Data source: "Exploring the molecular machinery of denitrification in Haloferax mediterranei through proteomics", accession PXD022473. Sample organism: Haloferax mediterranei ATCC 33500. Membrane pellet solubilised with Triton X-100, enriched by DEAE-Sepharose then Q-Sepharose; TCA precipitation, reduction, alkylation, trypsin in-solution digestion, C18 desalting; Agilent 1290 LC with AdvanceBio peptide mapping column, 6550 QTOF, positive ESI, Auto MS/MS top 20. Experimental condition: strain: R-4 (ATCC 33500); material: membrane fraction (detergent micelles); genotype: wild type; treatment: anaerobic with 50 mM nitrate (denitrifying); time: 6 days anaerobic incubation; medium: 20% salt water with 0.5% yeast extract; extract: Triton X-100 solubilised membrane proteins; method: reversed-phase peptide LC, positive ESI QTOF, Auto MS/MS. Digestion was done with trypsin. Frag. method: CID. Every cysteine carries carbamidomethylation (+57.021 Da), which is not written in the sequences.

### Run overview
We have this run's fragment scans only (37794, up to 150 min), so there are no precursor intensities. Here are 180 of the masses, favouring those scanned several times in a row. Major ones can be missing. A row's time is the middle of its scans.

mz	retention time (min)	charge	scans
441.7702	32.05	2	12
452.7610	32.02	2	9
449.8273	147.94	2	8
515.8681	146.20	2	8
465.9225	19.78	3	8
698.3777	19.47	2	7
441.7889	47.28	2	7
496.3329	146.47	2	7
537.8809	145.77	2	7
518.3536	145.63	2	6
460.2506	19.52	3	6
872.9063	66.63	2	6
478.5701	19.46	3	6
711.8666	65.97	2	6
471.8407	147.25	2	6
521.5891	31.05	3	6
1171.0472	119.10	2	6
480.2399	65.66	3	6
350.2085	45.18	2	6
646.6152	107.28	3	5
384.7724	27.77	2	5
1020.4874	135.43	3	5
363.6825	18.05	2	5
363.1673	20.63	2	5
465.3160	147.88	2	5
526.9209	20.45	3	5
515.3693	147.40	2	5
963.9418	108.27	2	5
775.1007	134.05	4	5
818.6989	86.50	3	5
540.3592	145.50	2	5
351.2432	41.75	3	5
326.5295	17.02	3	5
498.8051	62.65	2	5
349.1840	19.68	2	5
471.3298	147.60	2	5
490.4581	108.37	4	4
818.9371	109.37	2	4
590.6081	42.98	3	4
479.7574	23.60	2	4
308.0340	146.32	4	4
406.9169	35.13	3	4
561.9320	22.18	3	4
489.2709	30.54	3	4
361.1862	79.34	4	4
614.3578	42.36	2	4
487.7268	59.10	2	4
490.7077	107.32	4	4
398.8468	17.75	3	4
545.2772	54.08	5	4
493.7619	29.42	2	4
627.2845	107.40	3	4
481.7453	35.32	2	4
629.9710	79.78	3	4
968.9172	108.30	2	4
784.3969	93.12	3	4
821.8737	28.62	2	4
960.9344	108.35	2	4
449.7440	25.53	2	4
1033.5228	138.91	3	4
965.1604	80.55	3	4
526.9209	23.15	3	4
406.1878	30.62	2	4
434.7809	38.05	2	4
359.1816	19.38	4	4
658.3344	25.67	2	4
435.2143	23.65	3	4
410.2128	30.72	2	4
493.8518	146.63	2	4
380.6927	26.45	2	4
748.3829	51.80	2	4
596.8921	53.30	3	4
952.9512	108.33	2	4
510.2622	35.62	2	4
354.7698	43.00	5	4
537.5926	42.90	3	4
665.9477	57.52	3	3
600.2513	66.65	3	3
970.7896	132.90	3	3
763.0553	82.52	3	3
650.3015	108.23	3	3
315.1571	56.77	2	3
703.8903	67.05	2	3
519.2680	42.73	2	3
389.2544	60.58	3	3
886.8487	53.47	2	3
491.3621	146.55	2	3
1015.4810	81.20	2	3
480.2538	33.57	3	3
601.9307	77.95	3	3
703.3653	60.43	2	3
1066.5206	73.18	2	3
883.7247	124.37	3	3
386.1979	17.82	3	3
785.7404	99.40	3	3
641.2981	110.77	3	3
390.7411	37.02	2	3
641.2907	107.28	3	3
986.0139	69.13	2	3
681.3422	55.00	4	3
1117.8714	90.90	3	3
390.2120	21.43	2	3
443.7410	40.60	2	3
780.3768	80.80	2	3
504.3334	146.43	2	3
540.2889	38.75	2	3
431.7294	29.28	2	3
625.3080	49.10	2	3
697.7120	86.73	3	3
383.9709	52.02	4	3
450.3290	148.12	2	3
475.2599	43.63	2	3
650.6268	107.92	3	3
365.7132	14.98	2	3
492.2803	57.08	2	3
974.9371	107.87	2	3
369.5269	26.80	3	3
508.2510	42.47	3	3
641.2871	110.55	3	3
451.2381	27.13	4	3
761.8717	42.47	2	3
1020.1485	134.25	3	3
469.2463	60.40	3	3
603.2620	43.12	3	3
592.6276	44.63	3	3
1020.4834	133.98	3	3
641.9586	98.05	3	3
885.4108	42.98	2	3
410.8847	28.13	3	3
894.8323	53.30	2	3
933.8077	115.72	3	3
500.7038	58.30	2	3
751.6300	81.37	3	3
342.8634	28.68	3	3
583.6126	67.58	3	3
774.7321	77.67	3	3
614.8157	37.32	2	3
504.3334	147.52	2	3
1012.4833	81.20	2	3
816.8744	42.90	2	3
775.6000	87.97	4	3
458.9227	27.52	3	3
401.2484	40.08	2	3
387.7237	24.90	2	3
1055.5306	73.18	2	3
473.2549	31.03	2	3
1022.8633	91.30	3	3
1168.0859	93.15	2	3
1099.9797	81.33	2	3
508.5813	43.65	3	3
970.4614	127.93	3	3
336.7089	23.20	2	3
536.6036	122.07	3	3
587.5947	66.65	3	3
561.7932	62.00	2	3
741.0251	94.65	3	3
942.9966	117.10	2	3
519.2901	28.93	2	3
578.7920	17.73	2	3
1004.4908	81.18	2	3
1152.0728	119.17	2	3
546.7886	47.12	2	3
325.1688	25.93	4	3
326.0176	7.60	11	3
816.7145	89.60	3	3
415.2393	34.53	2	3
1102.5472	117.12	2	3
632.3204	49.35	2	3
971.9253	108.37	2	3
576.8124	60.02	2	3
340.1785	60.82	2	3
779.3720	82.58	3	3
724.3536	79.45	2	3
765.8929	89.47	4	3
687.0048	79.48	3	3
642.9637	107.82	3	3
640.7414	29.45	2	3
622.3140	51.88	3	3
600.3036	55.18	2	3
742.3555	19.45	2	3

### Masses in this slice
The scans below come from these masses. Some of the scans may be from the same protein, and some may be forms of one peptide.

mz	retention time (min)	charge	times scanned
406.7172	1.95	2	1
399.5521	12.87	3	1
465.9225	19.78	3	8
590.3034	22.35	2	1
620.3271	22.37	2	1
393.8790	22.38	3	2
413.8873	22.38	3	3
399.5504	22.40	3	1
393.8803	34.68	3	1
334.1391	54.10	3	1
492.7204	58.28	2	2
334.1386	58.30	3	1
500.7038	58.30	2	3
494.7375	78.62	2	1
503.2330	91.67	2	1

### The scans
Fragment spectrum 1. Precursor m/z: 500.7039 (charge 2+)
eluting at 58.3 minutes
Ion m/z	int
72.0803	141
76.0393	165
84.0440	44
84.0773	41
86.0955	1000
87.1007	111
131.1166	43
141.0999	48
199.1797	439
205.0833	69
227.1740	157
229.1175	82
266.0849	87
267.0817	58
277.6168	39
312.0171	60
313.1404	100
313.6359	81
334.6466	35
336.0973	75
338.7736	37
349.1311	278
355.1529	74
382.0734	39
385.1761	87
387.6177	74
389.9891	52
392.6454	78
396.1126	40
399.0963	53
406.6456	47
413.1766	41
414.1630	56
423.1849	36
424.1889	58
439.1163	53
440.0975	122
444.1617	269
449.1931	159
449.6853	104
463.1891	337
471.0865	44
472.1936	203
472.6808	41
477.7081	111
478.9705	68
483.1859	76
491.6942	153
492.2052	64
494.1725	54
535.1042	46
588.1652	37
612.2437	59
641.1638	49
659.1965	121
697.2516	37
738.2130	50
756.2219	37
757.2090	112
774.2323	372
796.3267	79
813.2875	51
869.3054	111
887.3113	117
Best match: LLDAMDVEG with a calcium ion in place of two protons (+37.947 Da); the site is not settled, 90%
Protein: Poly(3-hydroxyalkanoate) polymerase subunit PhaE (phaE, I3R9Z3)
Annotation: y1 (76.0393) | y2 (205.0833) | y5 (588.1652) | y6 (659.1965) | y7 (774.2323) | y8 (887.3113) | b2 (227.1740) | b6 (697.2516) | b7 (796.3267) | y4-H2O (439.1163) | y7-H2O (756.2219) | y8-H2O (869.3054) | a2 (199.1797) | parent-H2O²⁺ (491.6942) | int. LD (229.1175) | int. DAMD(ca) (471.0865) | immonium V (72.0803) | immonium E-H2O (84.0440) | immonium L/I (86.0955)

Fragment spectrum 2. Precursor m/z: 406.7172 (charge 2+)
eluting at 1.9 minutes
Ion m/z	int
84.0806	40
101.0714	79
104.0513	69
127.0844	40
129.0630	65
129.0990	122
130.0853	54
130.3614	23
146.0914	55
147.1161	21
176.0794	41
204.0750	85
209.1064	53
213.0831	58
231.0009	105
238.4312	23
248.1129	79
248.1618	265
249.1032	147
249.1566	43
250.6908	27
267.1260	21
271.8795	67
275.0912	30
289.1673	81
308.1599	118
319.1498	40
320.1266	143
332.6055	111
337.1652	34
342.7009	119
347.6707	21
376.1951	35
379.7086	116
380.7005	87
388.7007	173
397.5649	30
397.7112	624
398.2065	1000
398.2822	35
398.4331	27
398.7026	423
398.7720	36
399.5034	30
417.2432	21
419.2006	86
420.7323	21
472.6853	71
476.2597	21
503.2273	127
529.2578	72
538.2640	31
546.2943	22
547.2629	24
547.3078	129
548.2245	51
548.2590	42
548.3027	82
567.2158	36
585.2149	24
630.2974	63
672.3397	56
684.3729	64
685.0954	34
Best match: QHAVETK, 90%
Protein: Poly(3-hydroxyalkanoate) polymerase subunit PhaE (phaE, I3R9Z3)
Annotation: y2 (248.1618) | y5 (547.3078) | y6 (684.3729) | b3 (337.1652) | y1-NH3 (130.0853) | b2-H2O (248.1129) | b3-H2O (319.1498) | b4-NH3 (419.2006) | b5-H2O (547.2629) | a1 (101.0714) | parent-H2O²⁺ (397.7112) | parent-NH3²⁺ (398.2065) | immonium K-NH3 (84.0806)

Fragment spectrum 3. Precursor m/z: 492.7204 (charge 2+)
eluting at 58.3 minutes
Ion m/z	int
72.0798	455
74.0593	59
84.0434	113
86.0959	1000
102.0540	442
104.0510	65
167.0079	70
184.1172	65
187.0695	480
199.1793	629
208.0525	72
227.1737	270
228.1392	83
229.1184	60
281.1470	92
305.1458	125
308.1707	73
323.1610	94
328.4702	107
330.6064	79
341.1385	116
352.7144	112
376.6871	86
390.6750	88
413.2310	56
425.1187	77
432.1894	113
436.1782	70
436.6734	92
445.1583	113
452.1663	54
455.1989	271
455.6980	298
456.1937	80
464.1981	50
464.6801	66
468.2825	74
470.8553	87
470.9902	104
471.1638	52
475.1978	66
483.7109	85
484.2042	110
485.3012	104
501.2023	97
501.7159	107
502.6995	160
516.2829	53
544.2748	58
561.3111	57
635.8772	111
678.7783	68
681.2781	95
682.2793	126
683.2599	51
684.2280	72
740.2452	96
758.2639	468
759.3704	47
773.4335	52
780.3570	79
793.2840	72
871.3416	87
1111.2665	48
Against scan 1, the neutral mass is about 15.97 Da lighter. Shared peaks include scan 1's b2. Shifted by that mass: that scan's b6 to 681.2781, b7 to 780.3570, y7 to 758.2639, y8 to 871.3416.
Best match: LLDAMDVEG plus a sodium ion in place of a proton (+21.982 Da), site not determined, 90%
Protein: Poly(3-hydroxyalkanoate) polymerase subunit PhaE (phaE, I3R9Z3)
Annotation: y7 (758.2639) | y8 (871.3416) | b2 (227.1737) | b4 (413.2310) | b5 (544.2748) | b6 (681.2781) | b7 (780.3570) | y2-H2O (187.0695) | y7-H2O (740.2452) | a2 (199.1793) | a5 (516.2829) | parent-H2O²⁺ (483.7109) | parent-NH3²⁺ (484.2042) | int. LD (229.1184) | immonium V (72.0798) | immonium E-H2O (84.0434) | immonium L/I (86.0959) | immonium E (102.0540) | immonium M (104.0510)

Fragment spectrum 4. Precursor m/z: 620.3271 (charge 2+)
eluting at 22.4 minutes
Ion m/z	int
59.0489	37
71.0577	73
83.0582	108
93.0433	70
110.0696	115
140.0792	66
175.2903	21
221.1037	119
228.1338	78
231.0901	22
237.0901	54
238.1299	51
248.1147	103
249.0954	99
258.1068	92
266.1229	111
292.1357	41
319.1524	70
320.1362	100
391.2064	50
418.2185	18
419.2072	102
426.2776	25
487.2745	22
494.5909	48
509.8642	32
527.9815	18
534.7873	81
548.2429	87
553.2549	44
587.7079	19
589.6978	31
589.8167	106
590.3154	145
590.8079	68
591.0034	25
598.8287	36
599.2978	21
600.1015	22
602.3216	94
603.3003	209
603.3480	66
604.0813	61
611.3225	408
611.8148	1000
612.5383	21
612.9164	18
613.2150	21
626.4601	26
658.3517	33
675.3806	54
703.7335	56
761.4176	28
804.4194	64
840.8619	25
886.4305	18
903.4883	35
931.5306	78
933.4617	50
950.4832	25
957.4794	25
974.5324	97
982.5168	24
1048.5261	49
Best match: QHAVETK(carb)LDR, 80%
Protein: Poly(3-hydroxyalkanoate) polymerase subunit PhaE (phaE, I3R9Z3), if the peptide is right
Annotation: y5 (675.3806) | y6 (804.4194) | y7 (903.4883) | y8 (974.5324) | b2 (266.1229) | b7²⁺ (419.2072) | y5-NH3 (658.3517) | b2-H2O (248.1147) | b2-NH3 (249.0954) | b3-H2O (319.1524) | b3-NH3 (320.1362) | b4-H2O (418.2185) | b5-NH3 (548.2429) | b8-NH3 (933.4617) | b9-NH3 (1048.5261) | a2 (238.1299) | parent-H2O²⁺ (611.3225) | parent-NH3²⁺ (611.8148) | immonium H (110.0696)

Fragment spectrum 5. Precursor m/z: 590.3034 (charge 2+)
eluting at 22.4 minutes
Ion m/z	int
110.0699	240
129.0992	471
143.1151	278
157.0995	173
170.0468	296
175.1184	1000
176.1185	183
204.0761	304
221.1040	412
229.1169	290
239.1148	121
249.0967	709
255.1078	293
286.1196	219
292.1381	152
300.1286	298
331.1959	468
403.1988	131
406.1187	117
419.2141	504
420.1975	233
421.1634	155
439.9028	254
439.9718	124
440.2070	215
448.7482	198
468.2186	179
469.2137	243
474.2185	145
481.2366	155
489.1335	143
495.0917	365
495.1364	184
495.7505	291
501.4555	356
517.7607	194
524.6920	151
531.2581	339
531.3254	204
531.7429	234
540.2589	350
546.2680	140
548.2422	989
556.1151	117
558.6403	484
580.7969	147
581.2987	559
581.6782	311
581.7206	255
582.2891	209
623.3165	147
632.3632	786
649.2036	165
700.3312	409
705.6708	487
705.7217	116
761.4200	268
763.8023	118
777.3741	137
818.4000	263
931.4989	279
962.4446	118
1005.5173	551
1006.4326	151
Best match: (pyro)-QHAVETKLDR, 90%
Protein: Poly(3-hydroxyalkanoate) polymerase subunit PhaE (phaE, I3R9Z3)
Annotation: y1 (175.1184) | y4 (531.3254) | y5 (632.3632) | y6 (761.4200) | b2 (249.0967) | b5 (548.2422) | b7 (777.3741) | b9 (1005.5173) | a2 (221.1040) | a3 (292.1381) | parent-H2O²⁺ (581.2987) | immonium H (110.0699)

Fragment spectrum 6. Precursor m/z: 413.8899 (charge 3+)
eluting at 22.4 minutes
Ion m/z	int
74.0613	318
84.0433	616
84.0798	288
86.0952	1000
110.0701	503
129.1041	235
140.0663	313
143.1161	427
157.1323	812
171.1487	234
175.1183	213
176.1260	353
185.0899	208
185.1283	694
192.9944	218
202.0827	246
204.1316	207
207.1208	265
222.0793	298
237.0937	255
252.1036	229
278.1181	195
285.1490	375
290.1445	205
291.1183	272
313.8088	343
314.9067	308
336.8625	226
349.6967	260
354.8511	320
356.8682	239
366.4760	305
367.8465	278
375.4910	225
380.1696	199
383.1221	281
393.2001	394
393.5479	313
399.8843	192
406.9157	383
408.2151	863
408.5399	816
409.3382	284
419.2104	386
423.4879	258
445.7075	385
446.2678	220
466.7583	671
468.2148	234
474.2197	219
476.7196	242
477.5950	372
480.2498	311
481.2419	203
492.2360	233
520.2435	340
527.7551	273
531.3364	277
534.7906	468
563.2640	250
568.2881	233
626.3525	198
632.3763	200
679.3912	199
Best match: (carb)-QHAVETKLDR, 85%
Protein: Poly(3-hydroxyalkanoate) polymerase subunit PhaE (phaE, I3R9Z3)
Annotation: y1 (175.1183) | y2 (290.1445) | y5 (632.3763) | y9²⁺ (534.7906) | b3 (380.1696) | b7²⁺ (419.2104) | b2-H2O (291.1183) | b8-H2O²⁺ (466.7583) | parent-NH3³⁺ (408.2151) | immonium E-H2O (84.0433) | immonium K-NH3 (84.0798) | immonium L/I (86.0952) | immonium H (110.0701)

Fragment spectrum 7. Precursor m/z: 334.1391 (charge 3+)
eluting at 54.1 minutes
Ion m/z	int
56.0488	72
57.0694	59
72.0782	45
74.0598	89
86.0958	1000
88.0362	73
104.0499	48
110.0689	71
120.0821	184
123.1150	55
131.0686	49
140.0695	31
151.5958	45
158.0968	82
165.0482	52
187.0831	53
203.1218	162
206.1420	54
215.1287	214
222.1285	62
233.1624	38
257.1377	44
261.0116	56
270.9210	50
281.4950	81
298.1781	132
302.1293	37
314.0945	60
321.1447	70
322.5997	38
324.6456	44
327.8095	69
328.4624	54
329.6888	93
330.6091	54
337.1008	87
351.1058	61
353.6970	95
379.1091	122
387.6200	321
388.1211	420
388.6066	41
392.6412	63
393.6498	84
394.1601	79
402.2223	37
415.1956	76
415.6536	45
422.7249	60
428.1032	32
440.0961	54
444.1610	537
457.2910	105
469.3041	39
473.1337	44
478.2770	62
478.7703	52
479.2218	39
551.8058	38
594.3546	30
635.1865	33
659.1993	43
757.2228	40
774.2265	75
Best match: none found

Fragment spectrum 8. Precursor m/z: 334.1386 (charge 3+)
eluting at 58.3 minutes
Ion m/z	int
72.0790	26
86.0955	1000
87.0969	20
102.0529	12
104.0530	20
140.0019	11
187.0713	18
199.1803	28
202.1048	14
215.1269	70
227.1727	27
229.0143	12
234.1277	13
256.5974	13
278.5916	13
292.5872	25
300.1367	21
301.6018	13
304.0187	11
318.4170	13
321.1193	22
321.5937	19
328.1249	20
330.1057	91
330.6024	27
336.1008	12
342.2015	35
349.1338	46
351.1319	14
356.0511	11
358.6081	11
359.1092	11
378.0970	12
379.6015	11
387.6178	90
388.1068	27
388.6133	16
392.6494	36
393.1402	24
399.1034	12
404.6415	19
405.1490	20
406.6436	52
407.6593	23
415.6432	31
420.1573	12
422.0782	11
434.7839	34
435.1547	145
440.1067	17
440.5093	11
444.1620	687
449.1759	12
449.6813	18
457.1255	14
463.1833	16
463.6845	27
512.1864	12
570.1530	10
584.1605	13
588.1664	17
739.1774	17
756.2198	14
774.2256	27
Best match: LLDAMDVEG, carrying a calcium ion in place of two protons (+37.947 Da) at an undetermined site, 40%
Protein: Poly(3-hydroxyalkanoate) polymerase subunit PhaE (phaE, I3R9Z3), if the peptide is right
Annotation: y4 (457.1255) | y5 (588.1664) | y7 (774.2256) | b2 (227.1727) | b3 (342.2015) | y2-H2O (187.0713) | y5-H2O (570.1530) | y7-H2O (756.2198) | a2 (199.1803) | immonium V (72.0790) | immonium L/I (86.0955) | immonium M (104.0530)

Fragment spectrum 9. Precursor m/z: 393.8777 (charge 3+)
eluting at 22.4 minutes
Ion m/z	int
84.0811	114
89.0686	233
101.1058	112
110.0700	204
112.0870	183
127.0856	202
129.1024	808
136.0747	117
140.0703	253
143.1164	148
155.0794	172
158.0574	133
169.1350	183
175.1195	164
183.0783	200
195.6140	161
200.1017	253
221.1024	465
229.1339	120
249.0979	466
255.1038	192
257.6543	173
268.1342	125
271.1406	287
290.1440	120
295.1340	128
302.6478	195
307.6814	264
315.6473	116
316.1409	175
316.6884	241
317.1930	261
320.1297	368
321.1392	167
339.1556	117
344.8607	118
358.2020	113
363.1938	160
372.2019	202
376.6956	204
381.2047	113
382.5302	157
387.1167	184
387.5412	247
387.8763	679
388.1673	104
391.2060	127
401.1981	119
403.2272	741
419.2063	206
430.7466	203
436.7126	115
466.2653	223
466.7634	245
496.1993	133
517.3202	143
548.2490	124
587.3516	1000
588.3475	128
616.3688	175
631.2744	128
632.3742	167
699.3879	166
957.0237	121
The same neutral mass as scan 5, in a different charge state and at about the same time. Recurring here: scan 5's b2, b5, y1 and y5.
Best match: (pyro)-QHAVETKLDR, 99%
Protein: Poly(3-hydroxyalkanoate) polymerase subunit PhaE (phaE, I3R9Z3)
Annotation: y1 (175.1195) | y2 (290.1440) | y3 (403.2272) | y5 (632.3742) | y5²⁺ (316.6884) | y6²⁺ (381.2047) | y7²⁺ (430.7466) | y8²⁺ (466.2653) | b2 (249.0979) | b3 (320.1297) | b4 (419.2063) | b5 (548.2490) | y4-NH3²⁺ (257.6543) | y5-H2O²⁺ (307.6814) | y6-H2O²⁺ (372.2019) | b4-H2O (401.1981) | b6-H2O (631.2744) | b6-H2O²⁺ (316.1409) | a2 (221.1024) | a4 (391.2060) | parent-H2O³⁺ (387.8763) | immonium K-NH3 (84.0811) | immonium K (101.1058) | immonium H (110.0700) | immonium R-NH3 (112.0870) | y8²⁺+i (466.7634)

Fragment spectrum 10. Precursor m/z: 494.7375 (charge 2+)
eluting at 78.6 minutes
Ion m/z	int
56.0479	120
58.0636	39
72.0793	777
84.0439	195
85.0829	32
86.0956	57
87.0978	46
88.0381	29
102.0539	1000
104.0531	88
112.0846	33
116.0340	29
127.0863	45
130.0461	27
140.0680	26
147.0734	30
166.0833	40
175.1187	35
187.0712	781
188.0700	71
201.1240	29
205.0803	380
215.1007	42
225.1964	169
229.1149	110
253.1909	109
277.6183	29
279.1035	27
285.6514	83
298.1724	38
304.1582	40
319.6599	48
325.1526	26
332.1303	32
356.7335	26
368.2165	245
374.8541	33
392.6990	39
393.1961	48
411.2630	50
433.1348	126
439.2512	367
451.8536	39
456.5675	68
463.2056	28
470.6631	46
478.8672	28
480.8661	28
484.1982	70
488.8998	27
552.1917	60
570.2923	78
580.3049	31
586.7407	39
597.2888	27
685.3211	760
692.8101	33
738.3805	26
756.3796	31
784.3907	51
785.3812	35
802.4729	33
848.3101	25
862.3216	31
Compared with scan 1, this peptide measures about 11.93 Da lighter. Shared peaks include scan 1's y2. Shifted by that mass: scan 1's b6 to 685.3211, b7 to 784.3907.
Best match: (+26)-LLDAMDVEG, 90%
Protein: Poly(3-hydroxyalkanoate) polymerase subunit PhaE (phaE, I3R9Z3)
Annotation: y2 (205.0803) | b2 (253.1909) | b3 (368.2165) | b4 (439.2512) | b5 (570.2923) | b6 (685.3211) | b7 (784.3907) | y2-H2O (187.0712) | a2 (225.1964) | int. DV (215.1007) | int. DAMD (433.1348) | immonium V (72.0793) | immonium E-H2O (84.0439) | immonium L/I (86.0956) | immonium D (88.0381) | immonium E (102.0539) | immonium M (104.0531)

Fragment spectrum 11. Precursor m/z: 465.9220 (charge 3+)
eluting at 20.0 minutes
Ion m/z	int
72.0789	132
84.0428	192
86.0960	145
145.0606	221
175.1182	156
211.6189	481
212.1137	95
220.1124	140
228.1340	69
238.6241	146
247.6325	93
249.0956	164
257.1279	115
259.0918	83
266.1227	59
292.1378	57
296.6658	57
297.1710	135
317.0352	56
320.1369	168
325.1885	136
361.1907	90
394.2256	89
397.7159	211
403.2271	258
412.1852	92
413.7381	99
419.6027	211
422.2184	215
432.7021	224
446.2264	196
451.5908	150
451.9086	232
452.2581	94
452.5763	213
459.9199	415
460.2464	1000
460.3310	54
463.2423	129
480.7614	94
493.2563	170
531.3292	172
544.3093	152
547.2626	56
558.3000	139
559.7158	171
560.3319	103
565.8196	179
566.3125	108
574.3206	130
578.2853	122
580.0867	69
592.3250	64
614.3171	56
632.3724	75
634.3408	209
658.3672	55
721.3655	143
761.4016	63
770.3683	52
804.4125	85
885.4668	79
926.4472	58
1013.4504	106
Best match: RQHAVETK(carb)LDR, 90%
Protein: Poly(3-hydroxyalkanoate) polymerase subunit PhaE (phaE, I3R9Z3)
Annotation: y1 (175.1182) | y3 (403.2271) | y4 (574.3206) | y6 (804.4125) | b3 (422.2184) | b3²⁺ (211.6189) | b4 (493.2563) | b5 (592.3250) | b5²⁺ (296.6658) | b6 (721.3655) | b6²⁺ (361.1907) | y7-H2O (885.4668) | b4-NH3²⁺ (238.6241) | a3 (394.2256) | parent-H2O³⁺ (459.9199) | parent-NH3³⁺ (460.2464) | int. QH (266.1227) | immonium V (72.0789) | immonium E-H2O (84.0428) | immonium L/I (86.0960)

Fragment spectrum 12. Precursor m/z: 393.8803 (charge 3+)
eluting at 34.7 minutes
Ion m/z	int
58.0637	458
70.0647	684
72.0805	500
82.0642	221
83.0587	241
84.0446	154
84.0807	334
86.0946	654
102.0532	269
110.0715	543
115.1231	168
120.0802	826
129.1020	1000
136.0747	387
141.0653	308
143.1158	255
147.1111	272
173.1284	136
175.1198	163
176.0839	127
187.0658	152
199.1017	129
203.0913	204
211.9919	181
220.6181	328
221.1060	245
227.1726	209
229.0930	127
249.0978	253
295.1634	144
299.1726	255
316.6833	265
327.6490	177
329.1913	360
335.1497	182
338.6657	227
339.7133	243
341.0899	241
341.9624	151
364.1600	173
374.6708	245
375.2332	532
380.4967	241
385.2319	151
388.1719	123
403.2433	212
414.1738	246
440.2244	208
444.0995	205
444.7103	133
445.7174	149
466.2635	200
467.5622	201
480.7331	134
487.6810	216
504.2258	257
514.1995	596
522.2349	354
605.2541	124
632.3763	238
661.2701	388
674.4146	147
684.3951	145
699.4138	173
Best match: none found

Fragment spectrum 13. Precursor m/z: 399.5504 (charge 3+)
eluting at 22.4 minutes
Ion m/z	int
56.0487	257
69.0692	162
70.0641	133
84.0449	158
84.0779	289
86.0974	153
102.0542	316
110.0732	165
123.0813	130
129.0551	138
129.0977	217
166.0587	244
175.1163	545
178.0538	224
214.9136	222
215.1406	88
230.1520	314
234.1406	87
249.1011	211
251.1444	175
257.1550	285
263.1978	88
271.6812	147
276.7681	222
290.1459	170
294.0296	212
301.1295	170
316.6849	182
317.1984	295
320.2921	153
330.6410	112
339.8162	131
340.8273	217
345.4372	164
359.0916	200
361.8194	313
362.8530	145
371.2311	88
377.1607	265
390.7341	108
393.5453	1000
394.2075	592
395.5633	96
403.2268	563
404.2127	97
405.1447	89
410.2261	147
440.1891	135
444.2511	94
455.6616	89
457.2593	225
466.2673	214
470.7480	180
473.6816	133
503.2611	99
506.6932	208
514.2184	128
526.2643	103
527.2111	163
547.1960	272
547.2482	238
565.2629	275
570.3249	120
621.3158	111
Against scan 9, the neutral mass is about 17.02 Da heavier. Shared peaks include scan 9's y1, y2, y3, y5²⁺ and y8²⁺. Shifted by that mass: scan 9's b5 to 565.2629.
Best match: QHAVETKLDR, 90%
Protein: Poly(3-hydroxyalkanoate) polymerase subunit PhaE (phaE, I3R9Z3)
Annotation: y1 (175.1163) | y2 (290.1459) | y3 (403.2268) | y5²⁺ (316.6849) | y8²⁺ (466.2673) | b5 (565.2629) | y4-H2O²⁺ (257.1550) | y8-H2O²⁺ (457.2593) | y9-NH3²⁺ (526.2643) | b2-NH3 (249.1011) | b5-H2O (547.2482) | b9-NH3²⁺ (503.2611) | parent-H2O³⁺ (393.5453) | immonium E-H2O (84.0449) | immonium L/I (86.0974) | immonium E (102.0542) | immonium H (110.0732)

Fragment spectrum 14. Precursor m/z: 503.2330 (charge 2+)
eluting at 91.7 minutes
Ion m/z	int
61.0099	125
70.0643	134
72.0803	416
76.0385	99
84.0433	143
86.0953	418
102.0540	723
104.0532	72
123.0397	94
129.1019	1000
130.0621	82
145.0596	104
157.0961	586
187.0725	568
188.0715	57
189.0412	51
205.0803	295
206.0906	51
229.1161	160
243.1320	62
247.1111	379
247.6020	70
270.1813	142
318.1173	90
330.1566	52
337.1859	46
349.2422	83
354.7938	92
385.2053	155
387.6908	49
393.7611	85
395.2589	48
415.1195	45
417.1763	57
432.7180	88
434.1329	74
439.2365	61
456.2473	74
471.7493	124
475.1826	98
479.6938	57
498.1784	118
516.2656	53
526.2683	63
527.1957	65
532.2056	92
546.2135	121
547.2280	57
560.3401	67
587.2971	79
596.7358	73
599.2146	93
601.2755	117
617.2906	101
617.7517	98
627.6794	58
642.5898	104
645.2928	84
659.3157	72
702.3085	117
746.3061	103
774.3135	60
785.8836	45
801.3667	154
Compared with scan 1, this peptide measures about 5.06 Da heavier. The peaks in common include that scan's y1 and y2. Moved by the same mass: scan 1's b6 to 702.3085, b7 to 801.3667.
Best match: (carb)-LLDAMDVEG, 90%
Protein: Poly(3-hydroxyalkanoate) polymerase subunit PhaE (phaE, I3R9Z3)
Annotation: y1 (76.0385) | y2 (205.0803) | b1 (157.0961) | b2 (270.1813) | b3 (385.2053) | b4 (456.2473) | b5 (587.2971) | b6 (702.3085) | b7 (801.3667) | y2-H2O (187.0725) | y5-H2O (532.2056) | a1 (129.1019) | int. LD (229.1161) | int. AMDV (417.1763) | int. MDVE (475.1826) | immonium V (72.0803) | immonium E-H2O (84.0433) | immonium L/I (86.0953) | immonium E (102.0540) | immonium M (104.0532)

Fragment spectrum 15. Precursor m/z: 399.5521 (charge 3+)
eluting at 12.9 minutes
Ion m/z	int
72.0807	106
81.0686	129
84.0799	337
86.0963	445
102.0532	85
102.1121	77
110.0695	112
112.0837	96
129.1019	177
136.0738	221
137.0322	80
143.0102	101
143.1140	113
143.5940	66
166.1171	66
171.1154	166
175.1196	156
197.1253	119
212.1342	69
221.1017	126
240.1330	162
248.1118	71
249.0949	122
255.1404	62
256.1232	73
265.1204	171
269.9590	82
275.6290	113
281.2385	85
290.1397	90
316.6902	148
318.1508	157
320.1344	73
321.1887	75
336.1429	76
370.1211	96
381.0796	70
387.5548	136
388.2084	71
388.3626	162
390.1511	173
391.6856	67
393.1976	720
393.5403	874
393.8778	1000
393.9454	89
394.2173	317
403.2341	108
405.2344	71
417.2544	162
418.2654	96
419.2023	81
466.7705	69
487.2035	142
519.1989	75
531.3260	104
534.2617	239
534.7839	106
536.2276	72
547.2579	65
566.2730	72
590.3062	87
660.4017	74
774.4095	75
The same precursor as scan 13, but 10 min earlier. Shared peaks include scan 13's y1, y3 and y5²⁺.
Best match: QHAVETKLDR, 99%
Protein: Poly(3-hydroxyalkanoate) polymerase subunit PhaE (phaE, I3R9Z3)
Annotation: y1 (175.1196) | y3 (403.2341) | y4 (531.3260) | y5²⁺ (316.6902) | b2-H2O (248.1118) | b2-NH3 (249.0949) | b3-NH3 (320.1344) | b4-NH3 (419.2023) | b5-H2O (547.2579) | parent-NH3³⁺ (393.8778) | immonium V (72.0807) | immonium K-NH3 (84.0799) | immonium L/I (86.0963) | immonium H (110.0695)

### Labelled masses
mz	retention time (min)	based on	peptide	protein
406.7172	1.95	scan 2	QHAVETK	phaE
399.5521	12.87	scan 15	QHAVETKLDR	phaE
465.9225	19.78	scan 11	RQHAVETK(carb)LDR	phaE
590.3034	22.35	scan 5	(pyro)-QHAVETKLDR	phaE
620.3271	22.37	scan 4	QHAVETK(carb)LDR (uncertain)	phaE, if the peptide is right
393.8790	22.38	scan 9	(pyro)-QHAVETKLDR	phaE
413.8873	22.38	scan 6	(carb)-QHAVETKLDR	phaE
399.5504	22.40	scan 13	QHAVETKLDR	phaE
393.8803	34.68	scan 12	unlabelled	-
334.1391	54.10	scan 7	unlabelled	-
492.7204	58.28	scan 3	LLDAMDVEG, carrying a sodium ion in place of a proton (+21.982 Da) at an undetermined site	phaE
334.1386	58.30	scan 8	LLDAMDVEG and a calcium ion in place of two protons (+37.947 Da), position not fixed by the fragments (only a guess)	phaE, if the peptide is right
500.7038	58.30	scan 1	LLDAMDVEG with a calcium ion in place of two protons (+37.947 Da); the site is not settled	phaE
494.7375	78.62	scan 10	(+26)-LLDAMDVEG	phaE
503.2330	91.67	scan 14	(carb)-LLDAMDVEG	phaE

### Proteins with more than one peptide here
- Scans 1, 2, 3, 5, 6, 9, 10, 11, 13, 14 and 15: 4 peptides of Poly(3-hydroxyalkanoate) polymerase subunit PhaE (phaE, I3R9Z3). These scans cover residues 163-182 of its 182 residues. Scans 4 and 8 may belong here too.